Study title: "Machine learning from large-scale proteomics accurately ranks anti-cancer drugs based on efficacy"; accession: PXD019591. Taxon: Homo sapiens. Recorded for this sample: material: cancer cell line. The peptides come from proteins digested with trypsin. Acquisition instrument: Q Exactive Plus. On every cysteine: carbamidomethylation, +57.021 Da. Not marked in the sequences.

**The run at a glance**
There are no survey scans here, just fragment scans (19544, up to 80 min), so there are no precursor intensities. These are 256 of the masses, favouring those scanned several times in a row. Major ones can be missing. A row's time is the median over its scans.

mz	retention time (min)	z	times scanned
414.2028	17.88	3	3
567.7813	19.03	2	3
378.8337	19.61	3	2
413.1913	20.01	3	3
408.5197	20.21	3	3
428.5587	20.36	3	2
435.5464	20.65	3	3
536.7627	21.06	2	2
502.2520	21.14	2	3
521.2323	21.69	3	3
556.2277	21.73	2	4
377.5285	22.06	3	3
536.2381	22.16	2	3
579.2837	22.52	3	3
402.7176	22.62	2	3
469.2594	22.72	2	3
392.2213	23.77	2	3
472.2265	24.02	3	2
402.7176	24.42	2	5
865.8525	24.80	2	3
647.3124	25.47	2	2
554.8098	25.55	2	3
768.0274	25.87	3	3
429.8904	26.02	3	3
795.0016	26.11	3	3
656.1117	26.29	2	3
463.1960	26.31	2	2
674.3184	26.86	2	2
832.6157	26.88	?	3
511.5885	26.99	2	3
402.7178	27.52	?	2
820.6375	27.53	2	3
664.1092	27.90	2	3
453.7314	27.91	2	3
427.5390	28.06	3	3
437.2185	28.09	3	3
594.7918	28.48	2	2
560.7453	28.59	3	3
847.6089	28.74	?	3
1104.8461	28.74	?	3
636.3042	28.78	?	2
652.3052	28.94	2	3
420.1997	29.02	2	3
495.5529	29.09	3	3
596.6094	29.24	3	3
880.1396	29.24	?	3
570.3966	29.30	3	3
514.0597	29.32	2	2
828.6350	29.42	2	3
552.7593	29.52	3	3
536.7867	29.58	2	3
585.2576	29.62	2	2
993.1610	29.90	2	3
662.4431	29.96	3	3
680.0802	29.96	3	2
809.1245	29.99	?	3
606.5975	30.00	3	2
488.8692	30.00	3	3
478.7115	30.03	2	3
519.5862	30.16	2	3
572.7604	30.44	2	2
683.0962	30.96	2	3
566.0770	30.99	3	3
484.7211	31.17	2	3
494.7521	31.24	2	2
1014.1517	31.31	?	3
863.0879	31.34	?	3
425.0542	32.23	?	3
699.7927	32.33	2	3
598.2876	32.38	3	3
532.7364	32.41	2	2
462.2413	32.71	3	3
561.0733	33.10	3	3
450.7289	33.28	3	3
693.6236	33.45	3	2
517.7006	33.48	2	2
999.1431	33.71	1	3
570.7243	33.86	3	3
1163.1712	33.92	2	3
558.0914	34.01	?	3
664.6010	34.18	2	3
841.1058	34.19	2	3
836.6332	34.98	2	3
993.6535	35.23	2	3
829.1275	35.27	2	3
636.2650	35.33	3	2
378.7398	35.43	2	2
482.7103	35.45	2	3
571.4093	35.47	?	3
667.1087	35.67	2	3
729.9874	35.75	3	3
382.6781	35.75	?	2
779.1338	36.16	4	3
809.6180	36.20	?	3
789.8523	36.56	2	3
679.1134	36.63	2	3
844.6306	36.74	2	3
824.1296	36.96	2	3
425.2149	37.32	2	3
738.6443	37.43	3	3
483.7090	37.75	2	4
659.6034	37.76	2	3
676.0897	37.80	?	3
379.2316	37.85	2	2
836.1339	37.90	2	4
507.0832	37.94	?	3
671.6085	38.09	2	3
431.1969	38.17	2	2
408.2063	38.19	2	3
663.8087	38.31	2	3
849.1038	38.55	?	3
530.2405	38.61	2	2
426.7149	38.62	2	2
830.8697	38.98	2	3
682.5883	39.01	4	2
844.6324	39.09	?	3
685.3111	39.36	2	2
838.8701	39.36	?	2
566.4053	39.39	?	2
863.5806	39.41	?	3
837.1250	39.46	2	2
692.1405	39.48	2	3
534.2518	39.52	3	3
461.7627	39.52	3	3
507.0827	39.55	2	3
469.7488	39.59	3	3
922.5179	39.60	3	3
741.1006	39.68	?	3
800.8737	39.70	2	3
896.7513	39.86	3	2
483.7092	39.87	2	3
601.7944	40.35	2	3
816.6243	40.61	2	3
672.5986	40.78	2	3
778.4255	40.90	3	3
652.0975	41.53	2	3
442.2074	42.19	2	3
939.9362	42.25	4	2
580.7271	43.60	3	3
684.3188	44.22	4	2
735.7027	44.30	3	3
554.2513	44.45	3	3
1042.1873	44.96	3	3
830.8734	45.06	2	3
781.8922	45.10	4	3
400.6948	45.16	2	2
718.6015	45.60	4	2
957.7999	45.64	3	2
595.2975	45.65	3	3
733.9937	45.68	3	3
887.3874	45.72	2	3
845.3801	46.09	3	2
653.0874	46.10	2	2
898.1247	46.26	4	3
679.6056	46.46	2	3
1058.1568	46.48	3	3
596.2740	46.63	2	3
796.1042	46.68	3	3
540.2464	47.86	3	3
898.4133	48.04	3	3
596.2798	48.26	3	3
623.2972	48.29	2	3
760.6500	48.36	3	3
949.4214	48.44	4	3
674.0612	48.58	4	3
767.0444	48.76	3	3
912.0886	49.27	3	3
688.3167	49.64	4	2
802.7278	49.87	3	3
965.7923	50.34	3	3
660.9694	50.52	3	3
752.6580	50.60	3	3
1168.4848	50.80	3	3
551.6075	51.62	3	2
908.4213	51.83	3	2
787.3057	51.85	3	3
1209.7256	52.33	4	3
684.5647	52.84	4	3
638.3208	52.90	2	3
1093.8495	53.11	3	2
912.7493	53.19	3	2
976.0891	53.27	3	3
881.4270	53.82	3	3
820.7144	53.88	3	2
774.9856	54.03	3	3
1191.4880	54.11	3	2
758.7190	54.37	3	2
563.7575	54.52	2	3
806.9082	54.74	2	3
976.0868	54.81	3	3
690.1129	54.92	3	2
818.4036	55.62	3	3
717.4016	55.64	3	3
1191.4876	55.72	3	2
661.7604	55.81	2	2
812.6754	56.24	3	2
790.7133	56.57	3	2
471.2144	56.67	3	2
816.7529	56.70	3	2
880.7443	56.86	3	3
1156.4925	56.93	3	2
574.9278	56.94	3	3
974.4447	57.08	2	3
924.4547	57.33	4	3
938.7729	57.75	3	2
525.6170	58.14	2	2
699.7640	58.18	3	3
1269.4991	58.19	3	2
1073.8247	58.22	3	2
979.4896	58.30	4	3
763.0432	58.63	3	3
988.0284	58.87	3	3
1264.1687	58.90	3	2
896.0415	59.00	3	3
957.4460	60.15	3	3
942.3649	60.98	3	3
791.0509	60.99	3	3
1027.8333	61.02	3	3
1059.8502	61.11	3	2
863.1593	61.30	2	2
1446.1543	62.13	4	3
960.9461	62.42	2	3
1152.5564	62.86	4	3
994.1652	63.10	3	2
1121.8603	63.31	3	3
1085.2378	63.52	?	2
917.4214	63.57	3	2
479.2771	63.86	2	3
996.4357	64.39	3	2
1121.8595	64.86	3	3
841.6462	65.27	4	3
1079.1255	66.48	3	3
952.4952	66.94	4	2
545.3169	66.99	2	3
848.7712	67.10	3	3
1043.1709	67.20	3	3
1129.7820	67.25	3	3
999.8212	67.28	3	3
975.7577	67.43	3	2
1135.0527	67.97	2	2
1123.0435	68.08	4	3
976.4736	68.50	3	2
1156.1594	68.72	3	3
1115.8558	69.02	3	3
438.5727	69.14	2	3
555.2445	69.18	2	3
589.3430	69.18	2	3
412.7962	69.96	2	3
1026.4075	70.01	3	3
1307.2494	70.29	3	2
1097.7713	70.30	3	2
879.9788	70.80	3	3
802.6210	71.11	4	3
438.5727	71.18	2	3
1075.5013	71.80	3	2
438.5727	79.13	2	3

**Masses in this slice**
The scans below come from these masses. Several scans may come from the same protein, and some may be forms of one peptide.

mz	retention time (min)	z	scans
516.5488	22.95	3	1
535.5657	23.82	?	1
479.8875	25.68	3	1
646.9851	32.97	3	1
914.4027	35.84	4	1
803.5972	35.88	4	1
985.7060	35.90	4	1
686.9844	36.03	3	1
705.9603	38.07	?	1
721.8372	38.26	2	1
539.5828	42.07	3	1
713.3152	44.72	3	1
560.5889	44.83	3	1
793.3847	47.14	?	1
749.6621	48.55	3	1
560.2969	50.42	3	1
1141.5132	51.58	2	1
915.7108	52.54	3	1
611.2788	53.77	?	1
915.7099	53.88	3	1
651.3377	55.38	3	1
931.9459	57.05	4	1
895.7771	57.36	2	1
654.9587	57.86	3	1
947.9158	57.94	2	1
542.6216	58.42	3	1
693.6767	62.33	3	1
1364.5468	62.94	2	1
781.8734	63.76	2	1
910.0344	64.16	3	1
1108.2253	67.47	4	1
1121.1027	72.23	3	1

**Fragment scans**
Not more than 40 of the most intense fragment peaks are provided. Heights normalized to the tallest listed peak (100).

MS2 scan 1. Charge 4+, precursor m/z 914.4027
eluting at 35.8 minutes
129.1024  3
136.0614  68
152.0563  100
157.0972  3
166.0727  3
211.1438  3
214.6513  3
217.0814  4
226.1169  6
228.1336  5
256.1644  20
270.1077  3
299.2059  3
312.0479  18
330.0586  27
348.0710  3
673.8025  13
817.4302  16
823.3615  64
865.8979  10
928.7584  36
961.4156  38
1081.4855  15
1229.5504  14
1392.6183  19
Best hit: VGVASEETPQTSSSSARPGT(ph)PSDHQSQEASQFER (15%); VGVASEETPQTSS(ph)SSARPGTPSDHQSQEASQFER (10%); VGVASEETPQTSSS(ph)SARPGTPSDHQSQEASQFER (10%); VGVASEETPQTSSSS(ph)ARPGTPSDHQSQEASQFER (10%)
Same sequence; the site is what is uncertain.
Fragment matches for the first candidate: {"a2": 129.1024, "b2": 157.0972, "y3++": 226.1169, "int GVA": 228.1336, "b3": 256.1644, "y11++": 673.8025, "y14++": 823.3615, "y26+++": 961.4156, "y9": 1081.4855, "y23-H3PO4++": 1229.5504, "y26-H3PO4++": 1392.6183}

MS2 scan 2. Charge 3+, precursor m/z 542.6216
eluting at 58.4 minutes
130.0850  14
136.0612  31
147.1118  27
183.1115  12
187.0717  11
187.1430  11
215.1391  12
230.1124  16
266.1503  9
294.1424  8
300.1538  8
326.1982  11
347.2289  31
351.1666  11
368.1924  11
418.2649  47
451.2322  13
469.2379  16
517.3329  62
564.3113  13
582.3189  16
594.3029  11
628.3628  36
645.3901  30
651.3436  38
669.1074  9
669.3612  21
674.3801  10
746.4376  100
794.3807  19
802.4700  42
Best hit: LTGS(ph)QLSITQVASIK (80%); LT(ph)GSQLSITQVASIK (10%); LTGSQLS(ph)ITQVASIK (5%)
Same sequence; the site is what is uncertain.
Fragment matches for the first candidate: {"y1-NH3": 130.0850, "y1": 147.1118, "a2": 187.1430, "b2": 215.1391, "int TQ": 230.1124, "y3": 347.2289, "y4": 418.2649, "b5-H3PO4": 469.2379, "y5": 517.3329, "b6-H3PO4": 582.3189, "y6-NH3": 628.3628, "y6": 645.3901, "b7-H3PO4": 669.3612, "y7": 746.4376}

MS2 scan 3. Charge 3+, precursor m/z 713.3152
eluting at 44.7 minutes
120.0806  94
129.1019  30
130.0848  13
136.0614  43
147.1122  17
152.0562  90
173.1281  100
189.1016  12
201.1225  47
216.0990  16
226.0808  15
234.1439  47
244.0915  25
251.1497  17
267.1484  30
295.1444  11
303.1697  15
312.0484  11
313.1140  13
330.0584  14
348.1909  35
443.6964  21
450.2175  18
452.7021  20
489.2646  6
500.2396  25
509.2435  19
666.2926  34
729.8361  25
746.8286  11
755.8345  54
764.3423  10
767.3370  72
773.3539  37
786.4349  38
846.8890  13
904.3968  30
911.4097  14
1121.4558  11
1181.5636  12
Best hit: SLFFSS(ph)KEDIHTSESESK (95%)
Fragment matches: {"imm. F": 120.0806, "y1-H2O": 129.1019, "y1-NH3": 130.0848, "y1": 147.1122, "a2": 173.1281, "b2": 201.1225, "y2": 234.1439, "int IH": 251.1497, "int FF-CO": 267.1484, "int FF": 295.1444, "b3": 348.1909, "y8-H2O++": 443.6964, "y4": 450.2175, "y8++": 452.7021, "y9-H2O++": 500.2396, "y9++": 509.2435, "y6": 666.2926, "y13-H3PO4++": 729.8361, "y7": 767.3370, "y14-H3PO4++": 773.3539, "y15-H3PO4++": 846.8890, "y8": 904.3968, "b9": 1121.4558}

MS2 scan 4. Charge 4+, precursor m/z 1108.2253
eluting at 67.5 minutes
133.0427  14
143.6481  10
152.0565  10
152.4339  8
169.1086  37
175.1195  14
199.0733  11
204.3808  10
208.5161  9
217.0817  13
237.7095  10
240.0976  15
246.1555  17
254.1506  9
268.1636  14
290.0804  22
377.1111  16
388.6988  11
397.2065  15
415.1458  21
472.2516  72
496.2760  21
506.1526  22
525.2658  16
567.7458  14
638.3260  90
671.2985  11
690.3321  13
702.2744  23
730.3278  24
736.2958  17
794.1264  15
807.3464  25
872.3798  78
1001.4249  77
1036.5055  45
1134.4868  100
Best hit: no reliable match

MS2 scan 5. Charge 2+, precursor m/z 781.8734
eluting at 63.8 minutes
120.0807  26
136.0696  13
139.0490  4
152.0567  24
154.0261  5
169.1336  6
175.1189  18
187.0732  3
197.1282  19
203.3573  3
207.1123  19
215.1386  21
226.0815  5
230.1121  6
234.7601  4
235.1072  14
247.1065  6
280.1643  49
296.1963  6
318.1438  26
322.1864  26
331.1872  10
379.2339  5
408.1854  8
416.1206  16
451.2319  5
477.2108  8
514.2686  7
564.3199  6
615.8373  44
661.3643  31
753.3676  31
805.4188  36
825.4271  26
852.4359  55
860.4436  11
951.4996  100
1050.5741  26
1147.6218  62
Best hit: AYT(ph)PVVVTQWYR (99%)
Fragment matches: {"int PV-CO": 169.1336, "y1": 175.1189, "int PV": 197.1282, "a2": 207.1123, "int TQ": 230.1121, "b2": 235.1072, "int PVV": 296.1963, "b3-H3PO4": 318.1438, "b3": 416.1206, "int T(ph)PVV": 477.2108, "b5-H3PO4": 514.2686, "y10-H3PO4++": 615.8373, "y5": 753.3676, "y6": 852.4359, "y7": 951.4996, "y8": 1050.5741, "y9": 1147.6218}

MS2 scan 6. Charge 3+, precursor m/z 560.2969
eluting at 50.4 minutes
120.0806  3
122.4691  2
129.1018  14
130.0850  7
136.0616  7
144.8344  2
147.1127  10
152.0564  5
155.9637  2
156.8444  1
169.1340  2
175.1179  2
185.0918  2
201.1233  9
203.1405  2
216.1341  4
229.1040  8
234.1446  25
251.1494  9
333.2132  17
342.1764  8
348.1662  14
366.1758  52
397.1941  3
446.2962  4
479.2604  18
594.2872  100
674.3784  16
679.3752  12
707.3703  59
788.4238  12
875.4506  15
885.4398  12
Best hit: DIHLDLPSNNNLVSK (99%)
Fragment matches: {"y1-H2O": 129.1018, "y1-NH3": 130.0850, "y1": 147.1127, "int PS": 185.0918, "a2": 201.1233, "y2-H2O": 216.1341, "y2": 234.1446, "int IH": 251.1494, "y3": 333.2132, "int NNL": 342.1764, "b3-H2O": 348.1662, "b3": 366.1758, "y4": 446.2962, "b4": 479.2604, "b5": 594.2872, "y6": 674.3784, "a6": 679.3752, "b6": 707.3703, "y7": 788.4238, "y8": 875.4506}

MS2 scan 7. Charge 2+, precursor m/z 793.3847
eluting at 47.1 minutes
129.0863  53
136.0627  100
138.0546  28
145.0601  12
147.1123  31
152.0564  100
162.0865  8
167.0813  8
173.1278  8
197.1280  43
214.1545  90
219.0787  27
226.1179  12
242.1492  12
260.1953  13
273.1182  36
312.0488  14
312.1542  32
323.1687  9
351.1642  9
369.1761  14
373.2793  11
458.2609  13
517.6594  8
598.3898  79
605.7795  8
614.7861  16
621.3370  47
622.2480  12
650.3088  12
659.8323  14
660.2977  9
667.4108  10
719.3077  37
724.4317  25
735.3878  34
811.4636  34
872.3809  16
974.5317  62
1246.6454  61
Best hit: QISGQYSGS(ph)PQLLK (95%)
Fragment matches: {"int SG": 145.0601, "y1": 147.1123, "a2": 214.1545, "int PQ": 226.1179, "b2": 242.1492, "y2": 260.1953, "int SGQ": 273.1182, "b3-NH3": 312.1542, "b4-NH3": 369.1761, "y3": 373.2793, "y5": 598.3898, "b6-NH3": 660.2977, "y6-H3PO4": 667.4108, "y7-H3PO4": 724.4317, "y8-H3PO4": 811.4636, "y9-H3PO4": 974.5317, "y12-H3PO4": 1246.6454}

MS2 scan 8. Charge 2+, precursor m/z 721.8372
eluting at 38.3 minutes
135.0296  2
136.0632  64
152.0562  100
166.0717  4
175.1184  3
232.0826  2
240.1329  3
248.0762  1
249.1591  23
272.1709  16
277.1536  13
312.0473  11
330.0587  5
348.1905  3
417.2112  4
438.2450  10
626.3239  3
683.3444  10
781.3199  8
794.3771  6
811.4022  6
Best hit: YIASVQGSTPS(ph)PR (90%); YIASVQGST(ph)PSPR (5%)
Same sequence; the site is what is uncertain.
Fragment matches for the first candidate: {"y1": 175.1184, "a2": 249.1591, "y2": 272.1709, "b2": 277.1536, "b3": 348.1905, "b4-H2O": 417.2112, "y4-H3PO4": 438.2450, "y6-H3PO4": 626.3239, "y7-H3PO4": 683.3444, "y7": 781.3199, "y8-H3PO4": 811.4022}

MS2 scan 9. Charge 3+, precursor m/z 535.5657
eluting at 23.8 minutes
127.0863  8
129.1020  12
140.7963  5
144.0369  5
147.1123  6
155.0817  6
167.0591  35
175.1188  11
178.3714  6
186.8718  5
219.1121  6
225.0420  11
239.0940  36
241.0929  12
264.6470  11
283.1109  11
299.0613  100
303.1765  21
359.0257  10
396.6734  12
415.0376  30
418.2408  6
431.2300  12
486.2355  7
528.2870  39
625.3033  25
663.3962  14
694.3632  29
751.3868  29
Best hit: GPGGSQGSQGPS(ph)PQGAR (90%)
Fragment matches: {"a2": 127.0863, "b2": 155.0817, "y1": 175.1188, "y5++": 264.6470, "y3": 303.1765, "y7++": 396.6734, "y4": 431.2300, "y5": 528.2870, "y7-H3PO4": 694.3632, "y8-H3PO4": 751.3868}

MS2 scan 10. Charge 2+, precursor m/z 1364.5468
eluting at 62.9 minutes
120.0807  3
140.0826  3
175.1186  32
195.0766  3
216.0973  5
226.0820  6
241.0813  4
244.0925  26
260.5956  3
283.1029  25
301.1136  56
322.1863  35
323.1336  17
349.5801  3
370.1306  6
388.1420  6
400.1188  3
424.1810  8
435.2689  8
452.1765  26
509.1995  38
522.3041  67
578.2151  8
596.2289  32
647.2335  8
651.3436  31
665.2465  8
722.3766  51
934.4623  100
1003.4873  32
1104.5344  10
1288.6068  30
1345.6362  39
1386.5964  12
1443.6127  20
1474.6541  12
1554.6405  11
Best hit: (pyro)-QPNEGSSSQEEEGPSTS(ph)PDAESLFR (98%)
Fragment matches: {"imm. F": 120.0807, "y1": 175.1186, "int SQ": 216.0973, "int NE-H2O": 226.0820, "int NE": 244.0925, "int NEG-H2O": 283.1029, "int NEG": 301.1136, "y2": 322.1863, "b3": 323.1336, "a4": 424.1810, "y3": 435.2689, "b4": 452.1765, "b5": 509.1995, "y4": 522.3041, "b6-H2O": 578.2151, "b6": 596.2289, "y5": 651.3436, "b7-H2O": 665.2465, "y6": 722.3766, "y8": 934.4623, "y9-H3PO4": 1003.4873, "y10-H3PO4": 1104.5344, "y12-H3PO4": 1288.6068, "y13-H3PO4": 1345.6362, "y12": 1386.5964, "y13": 1443.6127, "y14-H2O": 1554.6405}

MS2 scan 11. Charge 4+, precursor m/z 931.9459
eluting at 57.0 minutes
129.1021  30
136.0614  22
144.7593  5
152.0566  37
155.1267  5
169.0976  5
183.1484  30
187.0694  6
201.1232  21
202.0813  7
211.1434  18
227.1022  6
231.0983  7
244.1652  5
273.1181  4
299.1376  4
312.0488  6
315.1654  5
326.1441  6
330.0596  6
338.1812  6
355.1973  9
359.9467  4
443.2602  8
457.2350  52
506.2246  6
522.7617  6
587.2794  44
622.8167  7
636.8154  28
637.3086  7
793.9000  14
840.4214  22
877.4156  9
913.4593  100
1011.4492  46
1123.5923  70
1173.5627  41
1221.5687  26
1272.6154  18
Best hit: VGGTKPAGGDFGEVLNSAANASATTTEPLPEKTQES(ph)L (80%); VGGTKPAGGDFGEVLNSAANASATTTEPLPEKT(ph)QESL (10%)
Same sequence; the site is what is uncertain.
Fragment matches for the first candidate: {"a2": 129.1021, "int PA": 169.0976, "int PL-CO": 183.1484, "y2-H3PO4": 201.1232, "int NS": 202.0813, "int PL": 211.1434, "int EP": 227.1022, "int TE": 231.0983, "int NSA": 273.1181, "b4": 315.1654, "int PEK": 355.1973, "b5": 443.2602, "y8-H3PO4++": 457.2350, "y8++": 506.2246, "b12++": 522.7617, "b13++": 587.2794, "b14++": 636.8154, "b17++": 793.9000, "b10": 840.4214, "y8-H3PO4": 913.4593, "y8": 1011.4492, "y10-H3PO4": 1123.5923, "b13": 1173.5627, "y10": 1221.5687, "b14": 1272.6154}

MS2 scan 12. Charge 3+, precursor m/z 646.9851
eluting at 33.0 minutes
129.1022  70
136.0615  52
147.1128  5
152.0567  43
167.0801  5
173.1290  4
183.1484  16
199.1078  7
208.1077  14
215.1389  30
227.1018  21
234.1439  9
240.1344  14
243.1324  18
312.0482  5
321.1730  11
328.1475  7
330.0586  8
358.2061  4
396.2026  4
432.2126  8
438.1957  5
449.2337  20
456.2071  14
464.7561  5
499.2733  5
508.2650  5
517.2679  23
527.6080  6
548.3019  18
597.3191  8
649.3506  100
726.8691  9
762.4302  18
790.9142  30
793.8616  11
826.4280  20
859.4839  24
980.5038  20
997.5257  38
Best hit: LEKPETQSS(ph)PITVQSSK (95%)
Fragment matches: {"y1-H2O": 129.1022, "y1": 147.1128, "int PE-CO": 199.1078, "a2": 215.1389, "int PE": 227.1018, "y2": 234.1439, "b2": 243.1324, "y3": 321.1730, "int PET": 328.1475, "y4-NH3": 432.2126, "y4": 449.2337, "int PETQ": 456.2071, "y9-H3PO4++": 464.7561, "y10-H3PO4++": 508.2650, "y5": 548.3019, "b5": 597.3191, "y6": 649.3506, "y7": 762.4302, "b7": 826.4280, "y8": 859.4839}

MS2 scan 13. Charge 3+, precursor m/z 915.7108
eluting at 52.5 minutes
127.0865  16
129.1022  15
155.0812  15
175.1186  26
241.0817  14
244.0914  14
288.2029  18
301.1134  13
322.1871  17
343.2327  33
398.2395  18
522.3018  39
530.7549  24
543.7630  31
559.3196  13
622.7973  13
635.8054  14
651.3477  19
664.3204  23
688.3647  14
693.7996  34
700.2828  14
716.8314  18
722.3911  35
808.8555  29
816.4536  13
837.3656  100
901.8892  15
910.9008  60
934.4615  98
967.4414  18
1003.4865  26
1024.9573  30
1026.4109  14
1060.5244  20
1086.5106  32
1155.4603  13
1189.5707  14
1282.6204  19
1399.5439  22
Relative to scan 10, this peptide measures about 17.03 Da heavier. Shared peaks include that scan's y1, y2, y4, y5 and y8.
Best hit: QPNEGSSSQEEEGPSTS(ph)PDAESLFR (85%)
Fragment matches: {"y1": 175.1186, "int NEG": 301.1134, "y2": 322.1871, "y4": 522.3018, "y5": 651.3477, "y12++": 693.7996, "b7": 700.2828, "y8": 934.4615, "y9-H3PO4": 1003.4865, "b10-H2O": 1026.4109, "b11-H2O": 1155.4603}

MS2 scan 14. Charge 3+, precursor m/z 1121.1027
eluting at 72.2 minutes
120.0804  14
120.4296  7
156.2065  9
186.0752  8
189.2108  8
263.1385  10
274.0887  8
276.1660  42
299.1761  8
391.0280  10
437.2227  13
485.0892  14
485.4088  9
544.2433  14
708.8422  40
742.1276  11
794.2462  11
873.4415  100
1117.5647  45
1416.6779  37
Best hit: TCNS(ph)PQNS(ph)TDS(ph)VSDIVPDSPFPGALGSDTR (5%); TCNS(ph)PQNSTDS(ph)VS(ph)DIVPDSPFPGALGSDTR (5%); TCNS(ph)PQNS(ph)TDSVS(ph)DIVPDSPFPGALGSDTR (5%); T(ph)CNS(ph)PQNSTDS(ph)VSDIVPDSPFPGALGSDTR (5%)
Same sequence; the site is what is uncertain.
Fragment matches for the first candidate: {"imm. F": 120.0804, "y2": 276.1660, "y9++": 437.2227, "int PDSPF": 544.2433, "y14++": 708.8422, "y9": 873.4415, "y11": 1117.5647, "y14": 1416.6779}

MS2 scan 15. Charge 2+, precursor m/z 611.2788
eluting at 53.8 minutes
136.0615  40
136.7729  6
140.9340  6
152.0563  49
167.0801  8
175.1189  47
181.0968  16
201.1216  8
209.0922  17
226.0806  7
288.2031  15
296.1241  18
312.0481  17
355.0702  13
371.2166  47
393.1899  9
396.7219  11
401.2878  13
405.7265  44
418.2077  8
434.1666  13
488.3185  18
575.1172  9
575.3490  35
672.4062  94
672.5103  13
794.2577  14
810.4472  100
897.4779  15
Best hit: (pyro)-QPSSS(ph)PSSIIR (95%)
Fragment matches: {"y1": 175.1189, "a2": 181.0968, "int SI": 201.1216, "b2": 209.0922, "y2": 288.2031, "b3": 296.1241, "y7-H3PO4++": 371.2166, "y3": 401.2878, "y4": 488.3185, "y5": 575.3490, "y6": 672.4062}

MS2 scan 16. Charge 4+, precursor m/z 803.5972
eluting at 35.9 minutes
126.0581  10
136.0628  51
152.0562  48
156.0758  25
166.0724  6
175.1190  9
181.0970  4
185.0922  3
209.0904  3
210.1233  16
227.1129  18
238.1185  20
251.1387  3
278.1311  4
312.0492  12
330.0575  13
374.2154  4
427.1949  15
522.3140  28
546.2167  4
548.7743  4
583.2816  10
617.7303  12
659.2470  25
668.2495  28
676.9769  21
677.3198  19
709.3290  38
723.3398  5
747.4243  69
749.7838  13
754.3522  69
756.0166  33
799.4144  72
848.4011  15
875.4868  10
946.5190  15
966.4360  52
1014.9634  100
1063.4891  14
Best hit: EDSSGMHHENQTYPPYS(ph)PQAQPQPIHR (50%)
Fragment matches: {"y1": 175.1190, "y6++": 374.2154, "y4": 522.3140, "b11-H2O++": 617.7303, "b12-H2O++": 668.2495, "y6": 747.4243, "b13-H2O++": 749.7838, "y14-H3PO4++": 799.4144, "y14++": 848.4011, "y7": 875.4868, "y8": 946.5190}

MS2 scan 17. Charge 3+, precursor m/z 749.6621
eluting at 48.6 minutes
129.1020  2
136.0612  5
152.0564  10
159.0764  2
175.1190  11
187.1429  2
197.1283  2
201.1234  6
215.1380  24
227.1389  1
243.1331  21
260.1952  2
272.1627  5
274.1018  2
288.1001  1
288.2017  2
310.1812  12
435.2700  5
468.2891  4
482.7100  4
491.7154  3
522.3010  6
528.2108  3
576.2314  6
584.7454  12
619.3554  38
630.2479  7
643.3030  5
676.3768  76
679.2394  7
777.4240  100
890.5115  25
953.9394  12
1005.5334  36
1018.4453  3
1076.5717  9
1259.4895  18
Best hit: IEEDRCS(ph)NSADITGPSFIR (75%); IEEDRCSNS(ph)ADITGPSFIR (25%)
Same sequence; the site is what is uncertain.
Fragment matches for the first candidate: {"int SA": 159.0764, "y1": 175.1190, "a2": 215.1380, "b2": 243.1331, "int SAD": 274.1018, "y2": 288.2017, "y5++": 310.1812, "y3": 435.2700, "y4": 522.3010, "y5": 619.3554, "b11-H3PO4++": 630.2479, "b5": 643.3030, "y6": 676.3768, "b11++": 679.2394, "y7": 777.4240, "y8": 890.5115, "y17-H3PO4++": 953.9394, "y9": 1005.5334, "y10": 1076.5717, "b11-H3PO4": 1259.4895}

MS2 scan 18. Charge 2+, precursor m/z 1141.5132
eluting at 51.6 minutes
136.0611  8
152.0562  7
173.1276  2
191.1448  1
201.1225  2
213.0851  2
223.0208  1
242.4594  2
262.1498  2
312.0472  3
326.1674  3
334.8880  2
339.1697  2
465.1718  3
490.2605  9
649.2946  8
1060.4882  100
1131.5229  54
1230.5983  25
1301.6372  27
Best hit: SISSS(ph)NPDLAVAPGSVDDEVSR (35%); SIS(ph)SSNPDLAVAPGSVDDEVSR (25%); SISS(ph)SNPDLAVAPGSVDDEVSR (25%)
Same sequence; the site is what is uncertain.
Fragment matches for the first candidate: {"a2": 173.1276, "b2": 201.1225, "int PD": 213.0851, "y2": 262.1498, "int PDL": 326.1674, "y4": 490.2605, "y10": 1060.4882, "y11": 1131.5229, "y12": 1230.5983, "y13": 1301.6372}

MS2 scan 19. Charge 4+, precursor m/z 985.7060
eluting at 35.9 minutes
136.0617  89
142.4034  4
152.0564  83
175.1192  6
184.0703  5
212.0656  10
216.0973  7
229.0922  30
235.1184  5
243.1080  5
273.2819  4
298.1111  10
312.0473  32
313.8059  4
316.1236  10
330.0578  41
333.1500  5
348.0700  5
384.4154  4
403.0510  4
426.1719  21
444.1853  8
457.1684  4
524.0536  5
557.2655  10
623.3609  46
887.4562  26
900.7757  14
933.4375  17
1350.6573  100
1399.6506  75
Best hit: NNSQIASGQNQPQAAAGSHQLSMGQPHNAAGPS(ph)PHTLR (50%); NNSQIASGQNQPQAAAGSHQLS(ph)MGQPHNAAGPSPHTLR (5%); NNSQIASGQNQPQAAAGS(ph)HQLSMGQPHNAAGPSPHTLR (5%)
Same sequence; the site is what is uncertain.
Fragment matches for the first candidate: {"y1": 175.1192, "b2-NH3": 212.0656, "int SQ": 216.0973, "b2": 229.0922, "int PH": 235.1184, "int QN": 243.1080, "b3-H2O": 298.1111, "b3": 316.1236, "b4-H2O": 426.1719, "b4": 444.1853, "b5": 557.2655, "y5": 623.3609, "y27+++": 933.4375, "y27-H3PO4++": 1350.6573, "y27++": 1399.6506}

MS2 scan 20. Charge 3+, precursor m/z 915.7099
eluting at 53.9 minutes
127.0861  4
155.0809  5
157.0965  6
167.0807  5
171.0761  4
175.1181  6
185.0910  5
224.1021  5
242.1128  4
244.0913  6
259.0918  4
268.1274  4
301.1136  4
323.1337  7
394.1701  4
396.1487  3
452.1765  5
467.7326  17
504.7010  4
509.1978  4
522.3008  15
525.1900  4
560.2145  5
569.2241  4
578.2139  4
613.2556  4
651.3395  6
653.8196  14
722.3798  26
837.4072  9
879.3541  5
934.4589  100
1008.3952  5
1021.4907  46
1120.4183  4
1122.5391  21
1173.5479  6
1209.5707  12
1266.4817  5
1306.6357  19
Best hit: QPNEGSS(ph)SQEEEGPSTSPDAESLFR (45%); QPNEGSSS(ph)QEEEGPSTSPDAESLFR (40%)
Same sequence; the site is what is uncertain.
Fragment matches for the first candidate: {"int GP-CO": 127.0861, "int GP": 155.0809, "int PS-CO": 157.0965, "int PS-H2O": 167.0807, "y1": 175.1181, "int PS": 185.0910, "int GPS-H2O": 224.1021, "int GPS": 242.1128, "int NE": 244.0913, "int EE": 259.0918, "int NEG": 301.1136, "b3-NH3": 323.1337, "b4-NH3": 452.1765, "y8++": 467.7326, "b5-NH3": 509.1978, "y4": 522.3008, "b6": 613.2556, "y5": 651.3395, "y12++": 653.8196, "y6": 722.3798, "y7": 837.4072, "y8": 934.4589, "y9": 1021.4907, "y10": 1122.5391, "y11": 1209.5707}

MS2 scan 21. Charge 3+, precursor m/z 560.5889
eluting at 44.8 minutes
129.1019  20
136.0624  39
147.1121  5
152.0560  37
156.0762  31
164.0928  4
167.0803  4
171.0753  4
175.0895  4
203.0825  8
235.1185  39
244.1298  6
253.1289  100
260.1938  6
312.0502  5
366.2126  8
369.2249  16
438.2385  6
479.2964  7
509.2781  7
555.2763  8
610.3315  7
Best hit: KDS(ph)LESDSSTAIIPH (45%); KDSLESDS(ph)STAIIPH (15%); KDSLESDSS(ph)TAIIPH (15%); KDSLES(ph)DSSTAIIPH (10%)
Same sequence; the site is what is uncertain.
Fragment matches for the first candidate: {"y1": 156.0762, "y2-H2O": 235.1185, "b2": 244.1298, "y2": 253.1289, "y3": 366.2126, "y4": 479.2964, "b5-H3PO4": 555.2763}

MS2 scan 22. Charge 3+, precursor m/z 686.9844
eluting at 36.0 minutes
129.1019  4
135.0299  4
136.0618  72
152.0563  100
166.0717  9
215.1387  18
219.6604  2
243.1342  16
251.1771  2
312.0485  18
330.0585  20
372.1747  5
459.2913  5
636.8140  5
Best hit: IEEVLS(ph)PEGSPSKS(ph)PSKK (20%); IEEVLSPEGS(ph)PSKS(ph)PSKK (15%); IEEVLS(ph)PEGS(ph)PSKSPSKK (10%)
Same sequence; the site is what is uncertain.
Fragment matches for the first candidate: {"y1-H2O": 129.1019, "a2": 215.1387, "b2": 243.1342, "b3": 372.1747, "y4": 459.2913}

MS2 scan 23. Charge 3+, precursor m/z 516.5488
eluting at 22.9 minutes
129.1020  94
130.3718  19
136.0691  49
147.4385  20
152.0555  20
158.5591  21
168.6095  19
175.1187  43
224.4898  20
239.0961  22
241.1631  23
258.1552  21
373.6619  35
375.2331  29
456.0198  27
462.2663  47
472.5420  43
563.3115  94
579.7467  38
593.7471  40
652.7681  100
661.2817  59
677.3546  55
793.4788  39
Best hit: KYS(ph)CDHNTSLSR (99%)
Fragment matches: {"y1": 175.1187, "y3": 375.2331, "y4": 462.2663, "y5": 563.3115, "y10-H3PO4++": 579.7467, "y11-H3PO4++": 661.2817, "y6": 677.3546}

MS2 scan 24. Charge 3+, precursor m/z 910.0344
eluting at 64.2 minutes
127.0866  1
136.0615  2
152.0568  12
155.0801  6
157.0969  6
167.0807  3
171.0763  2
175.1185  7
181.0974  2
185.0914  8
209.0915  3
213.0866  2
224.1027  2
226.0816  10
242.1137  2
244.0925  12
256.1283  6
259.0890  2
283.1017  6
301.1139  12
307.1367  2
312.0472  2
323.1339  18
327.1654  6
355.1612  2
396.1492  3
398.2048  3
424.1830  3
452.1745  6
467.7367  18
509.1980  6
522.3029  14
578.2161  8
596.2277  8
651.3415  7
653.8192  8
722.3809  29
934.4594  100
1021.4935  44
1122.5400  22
Best hit: (pyro)-QPNEGSSS(ph)QEEEGPSTSPDAESLFR (45%); (pyro)-QPNEGSS(ph)SQEEEGPSTSPDAESLFR (35%); (pyro)-QPNEGS(ph)SSQEEEGPSTSPDAESLFR (10%); (pyro)-QPNEGSSSQEEEGPS(ph)TSPDAESLFR (5%)
Same sequence; the site is what is uncertain.
Fragment matches for the first candidate: {"int GP-CO": 127.0866, "int GP": 155.0801, "int PS-CO": 157.0969, "int PS-H2O": 167.0807, "y1": 175.1185, "a2": 181.0974, "int PS": 185.0914, "b2": 209.0915, "int PD": 213.0866, "int GPS-H2O": 224.1027, "int NE-H2O": 226.0816, "int GPS": 242.1137, "int NE": 244.0925, "int NEG-H2O": 283.1017, "int NEG": 301.1139, "b3": 323.1339, "a4": 424.1830, "b4": 452.1745, "y8++": 467.7367, "b5": 509.1980, "y4": 522.3029, "b6-H2O": 578.2161, "b6": 596.2277, "y5": 651.3415, "y12++": 653.8192, "y6": 722.3809, "y8": 934.4594, "y9": 1021.4935, "y10": 1122.5400}

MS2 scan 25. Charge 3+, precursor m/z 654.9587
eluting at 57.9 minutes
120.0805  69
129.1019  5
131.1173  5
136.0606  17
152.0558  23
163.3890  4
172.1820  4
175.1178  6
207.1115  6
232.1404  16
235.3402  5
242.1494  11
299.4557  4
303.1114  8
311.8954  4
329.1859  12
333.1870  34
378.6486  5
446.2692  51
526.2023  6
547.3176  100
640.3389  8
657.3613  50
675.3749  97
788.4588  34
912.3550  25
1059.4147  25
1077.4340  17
Best hit: MS(ph)SHTETSSFLQTLTGR (25%); MSS(ph)HTETSSFLQTLTGR (25%); MSSHT(ph)ETSSFLQTLTGR (10%); MSSHTETS(ph)SFLQTLTGR (10%)
Same sequence; the site is what is uncertain.
Fragment matches for the first candidate: {"imm. F": 120.0805, "y1": 175.1178, "y2": 232.1404, "int LQ": 242.1494, "y6-H2O++": 329.1859, "y3": 333.1870, "b7-H3PO4++": 378.6486, "y4": 446.2692, "b5-H3PO4": 526.2023, "y5": 547.3176, "y6-H2O": 657.3613, "y6": 675.3749, "y7": 788.4588, "b10-H3PO4": 1077.4340}

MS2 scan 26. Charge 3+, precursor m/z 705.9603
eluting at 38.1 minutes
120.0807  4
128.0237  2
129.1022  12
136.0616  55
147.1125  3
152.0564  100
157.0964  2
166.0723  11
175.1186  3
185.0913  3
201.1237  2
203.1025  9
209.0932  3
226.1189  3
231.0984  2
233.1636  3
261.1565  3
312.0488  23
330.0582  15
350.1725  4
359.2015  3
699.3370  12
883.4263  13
Best hit: TEM(ox)DKSPFNS(ph)PSPQDSPR (50%); TEM(ox)DKS(ph)PFNSPSPQDSPR (40%)
Same sequence; the site is what is uncertain.
Fragment matches for the first candidate: {"imm. F": 120.0807, "y1": 175.1186, "a2": 203.1025, "b2": 231.0984, "y6++": 350.1725, "y3": 359.2015, "y6": 699.3370, "y8": 883.4263}

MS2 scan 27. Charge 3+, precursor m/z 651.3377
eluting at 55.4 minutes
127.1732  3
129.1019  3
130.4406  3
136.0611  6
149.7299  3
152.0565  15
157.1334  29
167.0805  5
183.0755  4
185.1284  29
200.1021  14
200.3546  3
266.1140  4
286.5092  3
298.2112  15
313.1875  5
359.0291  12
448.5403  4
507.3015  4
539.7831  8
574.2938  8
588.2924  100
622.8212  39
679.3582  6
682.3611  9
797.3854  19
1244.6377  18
Best hit: ALIAQLPS(ph)PAIDHEQLR (99%)
Fragment matches: {"a2": 157.1334, "b2": 185.1284, "int AQ": 200.1021, "b3": 298.2112, "int IAQ": 313.1875, "y9++": 539.7831, "y10-H3PO4++": 574.2938, "y11-H3PO4++": 622.8212, "y12-H3PO4++": 679.3582, "y5": 682.3611, "y6": 797.3854, "y11-H3PO4": 1244.6377}

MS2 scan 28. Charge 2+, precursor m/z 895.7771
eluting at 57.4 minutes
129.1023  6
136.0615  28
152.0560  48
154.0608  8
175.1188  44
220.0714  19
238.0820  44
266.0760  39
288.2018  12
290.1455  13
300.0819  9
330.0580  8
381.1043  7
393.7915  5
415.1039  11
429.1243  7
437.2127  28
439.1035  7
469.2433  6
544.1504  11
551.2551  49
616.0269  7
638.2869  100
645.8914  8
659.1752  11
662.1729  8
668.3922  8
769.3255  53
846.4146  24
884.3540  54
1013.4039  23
Best hit: none found

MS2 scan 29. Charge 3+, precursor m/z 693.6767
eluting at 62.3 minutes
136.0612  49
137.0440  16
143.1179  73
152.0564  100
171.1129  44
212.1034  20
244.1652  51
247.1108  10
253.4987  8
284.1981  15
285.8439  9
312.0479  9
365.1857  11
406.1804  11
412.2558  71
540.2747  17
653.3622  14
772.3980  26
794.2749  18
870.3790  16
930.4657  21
Best hit: GLLPGGTQVLDGTSGFS(ph)PAPK (80%); GLLPGGTQVLDGTS(ph)GFSPAPK (10%)
Same sequence; the site is what is uncertain.
Fragment matches for the first candidate: {"a2": 143.1179, "b2": 171.1129, "int PGG": 212.1034, "y2": 244.1652, "b3": 284.1981, "y4": 412.2558, "int PGGTQV": 540.2747, "y8-H3PO4": 772.3980, "y8": 870.3790, "y10-H3PO4": 930.4657}

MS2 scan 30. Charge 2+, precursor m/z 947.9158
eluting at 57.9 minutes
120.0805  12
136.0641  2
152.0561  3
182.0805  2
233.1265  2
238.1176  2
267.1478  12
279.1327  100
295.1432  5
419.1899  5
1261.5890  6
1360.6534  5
Best hit: FFSSETTAAHS(ph)LVGTPY (30%); FFSS(ph)ETTAAHSLVGTPY (15%); FFS(ph)SETTAAHSLVGTPY (15%); FFSSET(ph)TAAHSLVGTPY (10%)
Same sequence; the site is what is uncertain.
Fragment matches for the first candidate: {"imm. F": 120.0805, "y1": 182.0805, "a2": 267.1478, "y2": 279.1327, "b2": 295.1432, "y4-H2O": 419.1899, "b12-H3PO4": 1261.5890, "b13-H3PO4": 1360.6534}

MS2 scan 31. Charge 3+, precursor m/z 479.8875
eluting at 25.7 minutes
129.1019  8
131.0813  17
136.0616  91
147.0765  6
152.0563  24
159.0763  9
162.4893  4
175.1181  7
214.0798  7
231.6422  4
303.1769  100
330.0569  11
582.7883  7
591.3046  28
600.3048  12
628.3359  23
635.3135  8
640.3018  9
Best hit: ASSSGPRS(ph)PLDQR (50%); ASSS(ph)GPRSPLDQR (25%); ASS(ph)SGPRSPLDQR (15%)
Same sequence; the site is what is uncertain.
Fragment matches for the first candidate: {"a2": 131.0813, "b2": 159.0763, "y1": 175.1181, "y2": 303.1769, "y11-H3PO4++": 591.3046, "y5": 628.3359, "y11++": 640.3018}

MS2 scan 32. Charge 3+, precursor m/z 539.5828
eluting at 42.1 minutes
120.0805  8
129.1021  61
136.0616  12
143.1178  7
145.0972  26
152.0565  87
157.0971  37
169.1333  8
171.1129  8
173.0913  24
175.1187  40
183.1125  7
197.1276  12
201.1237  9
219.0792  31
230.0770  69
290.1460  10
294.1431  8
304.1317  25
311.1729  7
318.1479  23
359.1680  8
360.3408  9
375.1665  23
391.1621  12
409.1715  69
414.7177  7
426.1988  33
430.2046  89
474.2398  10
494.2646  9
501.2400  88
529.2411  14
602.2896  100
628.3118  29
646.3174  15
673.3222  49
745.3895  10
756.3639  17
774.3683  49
Best hit: GVM(ox)AVTAVTATAAS(ph)DR (99%)
Fragment matches: {"a2": 129.1021, "int AV-CO": 143.1178, "int TA-CO": 145.0972, "b2": 157.0971, "int AV": 171.1129, "int TA": 173.0913, "y1": 175.1187, "int VT-H2O": 183.1125, "int VT": 201.1237, "int M(ox)A": 219.0792, "y2": 290.1460, "b3": 304.1317, "b4-CH4SO": 311.1729, "int VM(ox)A": 318.1479, "y3-H3PO4": 359.1680, "b4": 375.1665, "y4-H3PO4": 430.2046, "b5": 474.2398, "y5-H3PO4": 501.2400, "y6-H3PO4": 602.2896, "b7-H2O": 628.3118, "b7": 646.3174, "y7-H3PO4": 673.3222, "b8": 745.3895, "y8-H3PO4": 774.3683}

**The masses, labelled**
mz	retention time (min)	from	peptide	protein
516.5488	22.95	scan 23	KYS(ph)CDHNTSLSR	MACF1
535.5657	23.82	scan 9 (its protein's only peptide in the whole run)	GPGGSQGSQGPS(ph)PQGAR	NSMCE3 (rests on one peptide)
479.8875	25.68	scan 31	ASSSGPRS(ph)PLDQR (site uncertain)	CHD1
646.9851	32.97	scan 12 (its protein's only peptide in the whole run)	LEKPETQSS(ph)PITVQSSK	INTS12 (rests on one peptide)
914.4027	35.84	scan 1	VGVASEETPQTSSSSARPGT(ph)PSDHQSQEASQFER (only a guess)	a variant or close relative of GIGYF2, if the peptide is right
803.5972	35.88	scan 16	EDSSGMHHENQTYPPYS(ph)PQAQPQPIHR (uncertain)	TJP1, if the peptide is right
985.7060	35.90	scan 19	NNSQIASGQNQPQAAAGSHQLSMGQPHNAAGPS(ph)PHTLR (only a guess)	ARHGAP17, if the peptide is right
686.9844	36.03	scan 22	IEEVLS(ph)PEGSPSKS(ph)PSKK (only a guess)	ADD3, if the peptide is right
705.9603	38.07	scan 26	TEM(ox)DKSPFNS(ph)PSPQDSPR (site uncertain)	NFIC
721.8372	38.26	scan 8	YIASVQGSTPS(ph)PR (site uncertain)	RANBP2
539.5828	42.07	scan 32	GVM(ox)AVTAVTATAAS(ph)DR	HDGFL2
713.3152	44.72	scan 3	SLFFSS(ph)KEDIHTSESESK	ARHGAP29
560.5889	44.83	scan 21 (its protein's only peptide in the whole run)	KDS(ph)LESDSSTAIIPH (site uncertain)	SUFU (rests on one peptide)
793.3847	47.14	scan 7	QISGQYSGS(ph)PQLLK	DOCK7
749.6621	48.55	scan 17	IEEDRCS(ph)NSADITGPSFIR (site uncertain)	ARHGAP29
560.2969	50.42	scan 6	DIHLDLPSNNNLVSK	SON
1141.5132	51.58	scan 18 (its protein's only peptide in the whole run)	SISSS(ph)NPDLAVAPGSVDDEVSR (site uncertain)	DOCK6 (rests on one peptide)
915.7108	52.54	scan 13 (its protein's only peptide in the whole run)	QPNEGSSSQEEEGPSTS(ph)PDAESLFR	MAGEA4 (rests on one peptide)
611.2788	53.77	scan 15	(pyro)-QPSSS(ph)PSSIIR	FAM117B
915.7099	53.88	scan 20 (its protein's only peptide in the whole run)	QPNEGSS(ph)SQEEEGPSTSPDAESLFR (site uncertain)	MAGEA4 (rests on one peptide)
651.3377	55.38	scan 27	ALIAQLPS(ph)PAIDHEQLR	MACF1
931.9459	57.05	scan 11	VGGTKPAGGDFGEVLNSAANASATTTEPLPEKTQES(ph)L (site uncertain)	TPD52
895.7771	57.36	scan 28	unknown	-
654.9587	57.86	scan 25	MS(ph)SHTETSSFLQTLTGR (only a guess)	DOCK7, if the peptide is right
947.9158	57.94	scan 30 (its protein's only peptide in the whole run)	FFSSETTAAHS(ph)LVGTPY (only a guess)	NEK6, if the peptide is right (rests on one peptide)
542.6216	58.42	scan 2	LTGS(ph)QLSITQVASIK (site uncertain)	RASAL2
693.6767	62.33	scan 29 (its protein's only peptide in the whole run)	GLLPGGTQVLDGTSGFS(ph)PAPK (site uncertain)	CCNL2 (rests on one peptide)
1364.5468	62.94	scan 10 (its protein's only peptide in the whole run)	(pyro)-QPNEGSSSQEEEGPSTS(ph)PDAESLFR	MAGEA4 (rests on one peptide)
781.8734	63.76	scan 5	AYT(ph)PVVVTQWYR	CDK11A
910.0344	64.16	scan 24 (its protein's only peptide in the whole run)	(pyro)-QPNEGSSS(ph)QEEEGPSTSPDAESLFR (site uncertain)	MAGEA4 (rests on one peptide)
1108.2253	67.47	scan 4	unknown	-
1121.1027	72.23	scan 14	TCNS(ph)PQNS(ph)TDS(ph)VSDIVPDSPFPGALGSDTR (only a guess)	USP10, if the peptide is right

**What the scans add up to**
- Scans 3 and 17: 2 peptides of Rho GTPase-activating protein 29 (ARHGAP29, Q52LW3). These scans cover residues 513-531 and 925-942 of its 1261 residues.
- Scans 23 and 27: 2 peptides of Microtubule-actin cross-linking factor 1, isoforms 1/2/3/4/5 (MACF1, Q9UPN3). These scans cover residues 812-823 and 5801-5817 of its 7388 residues.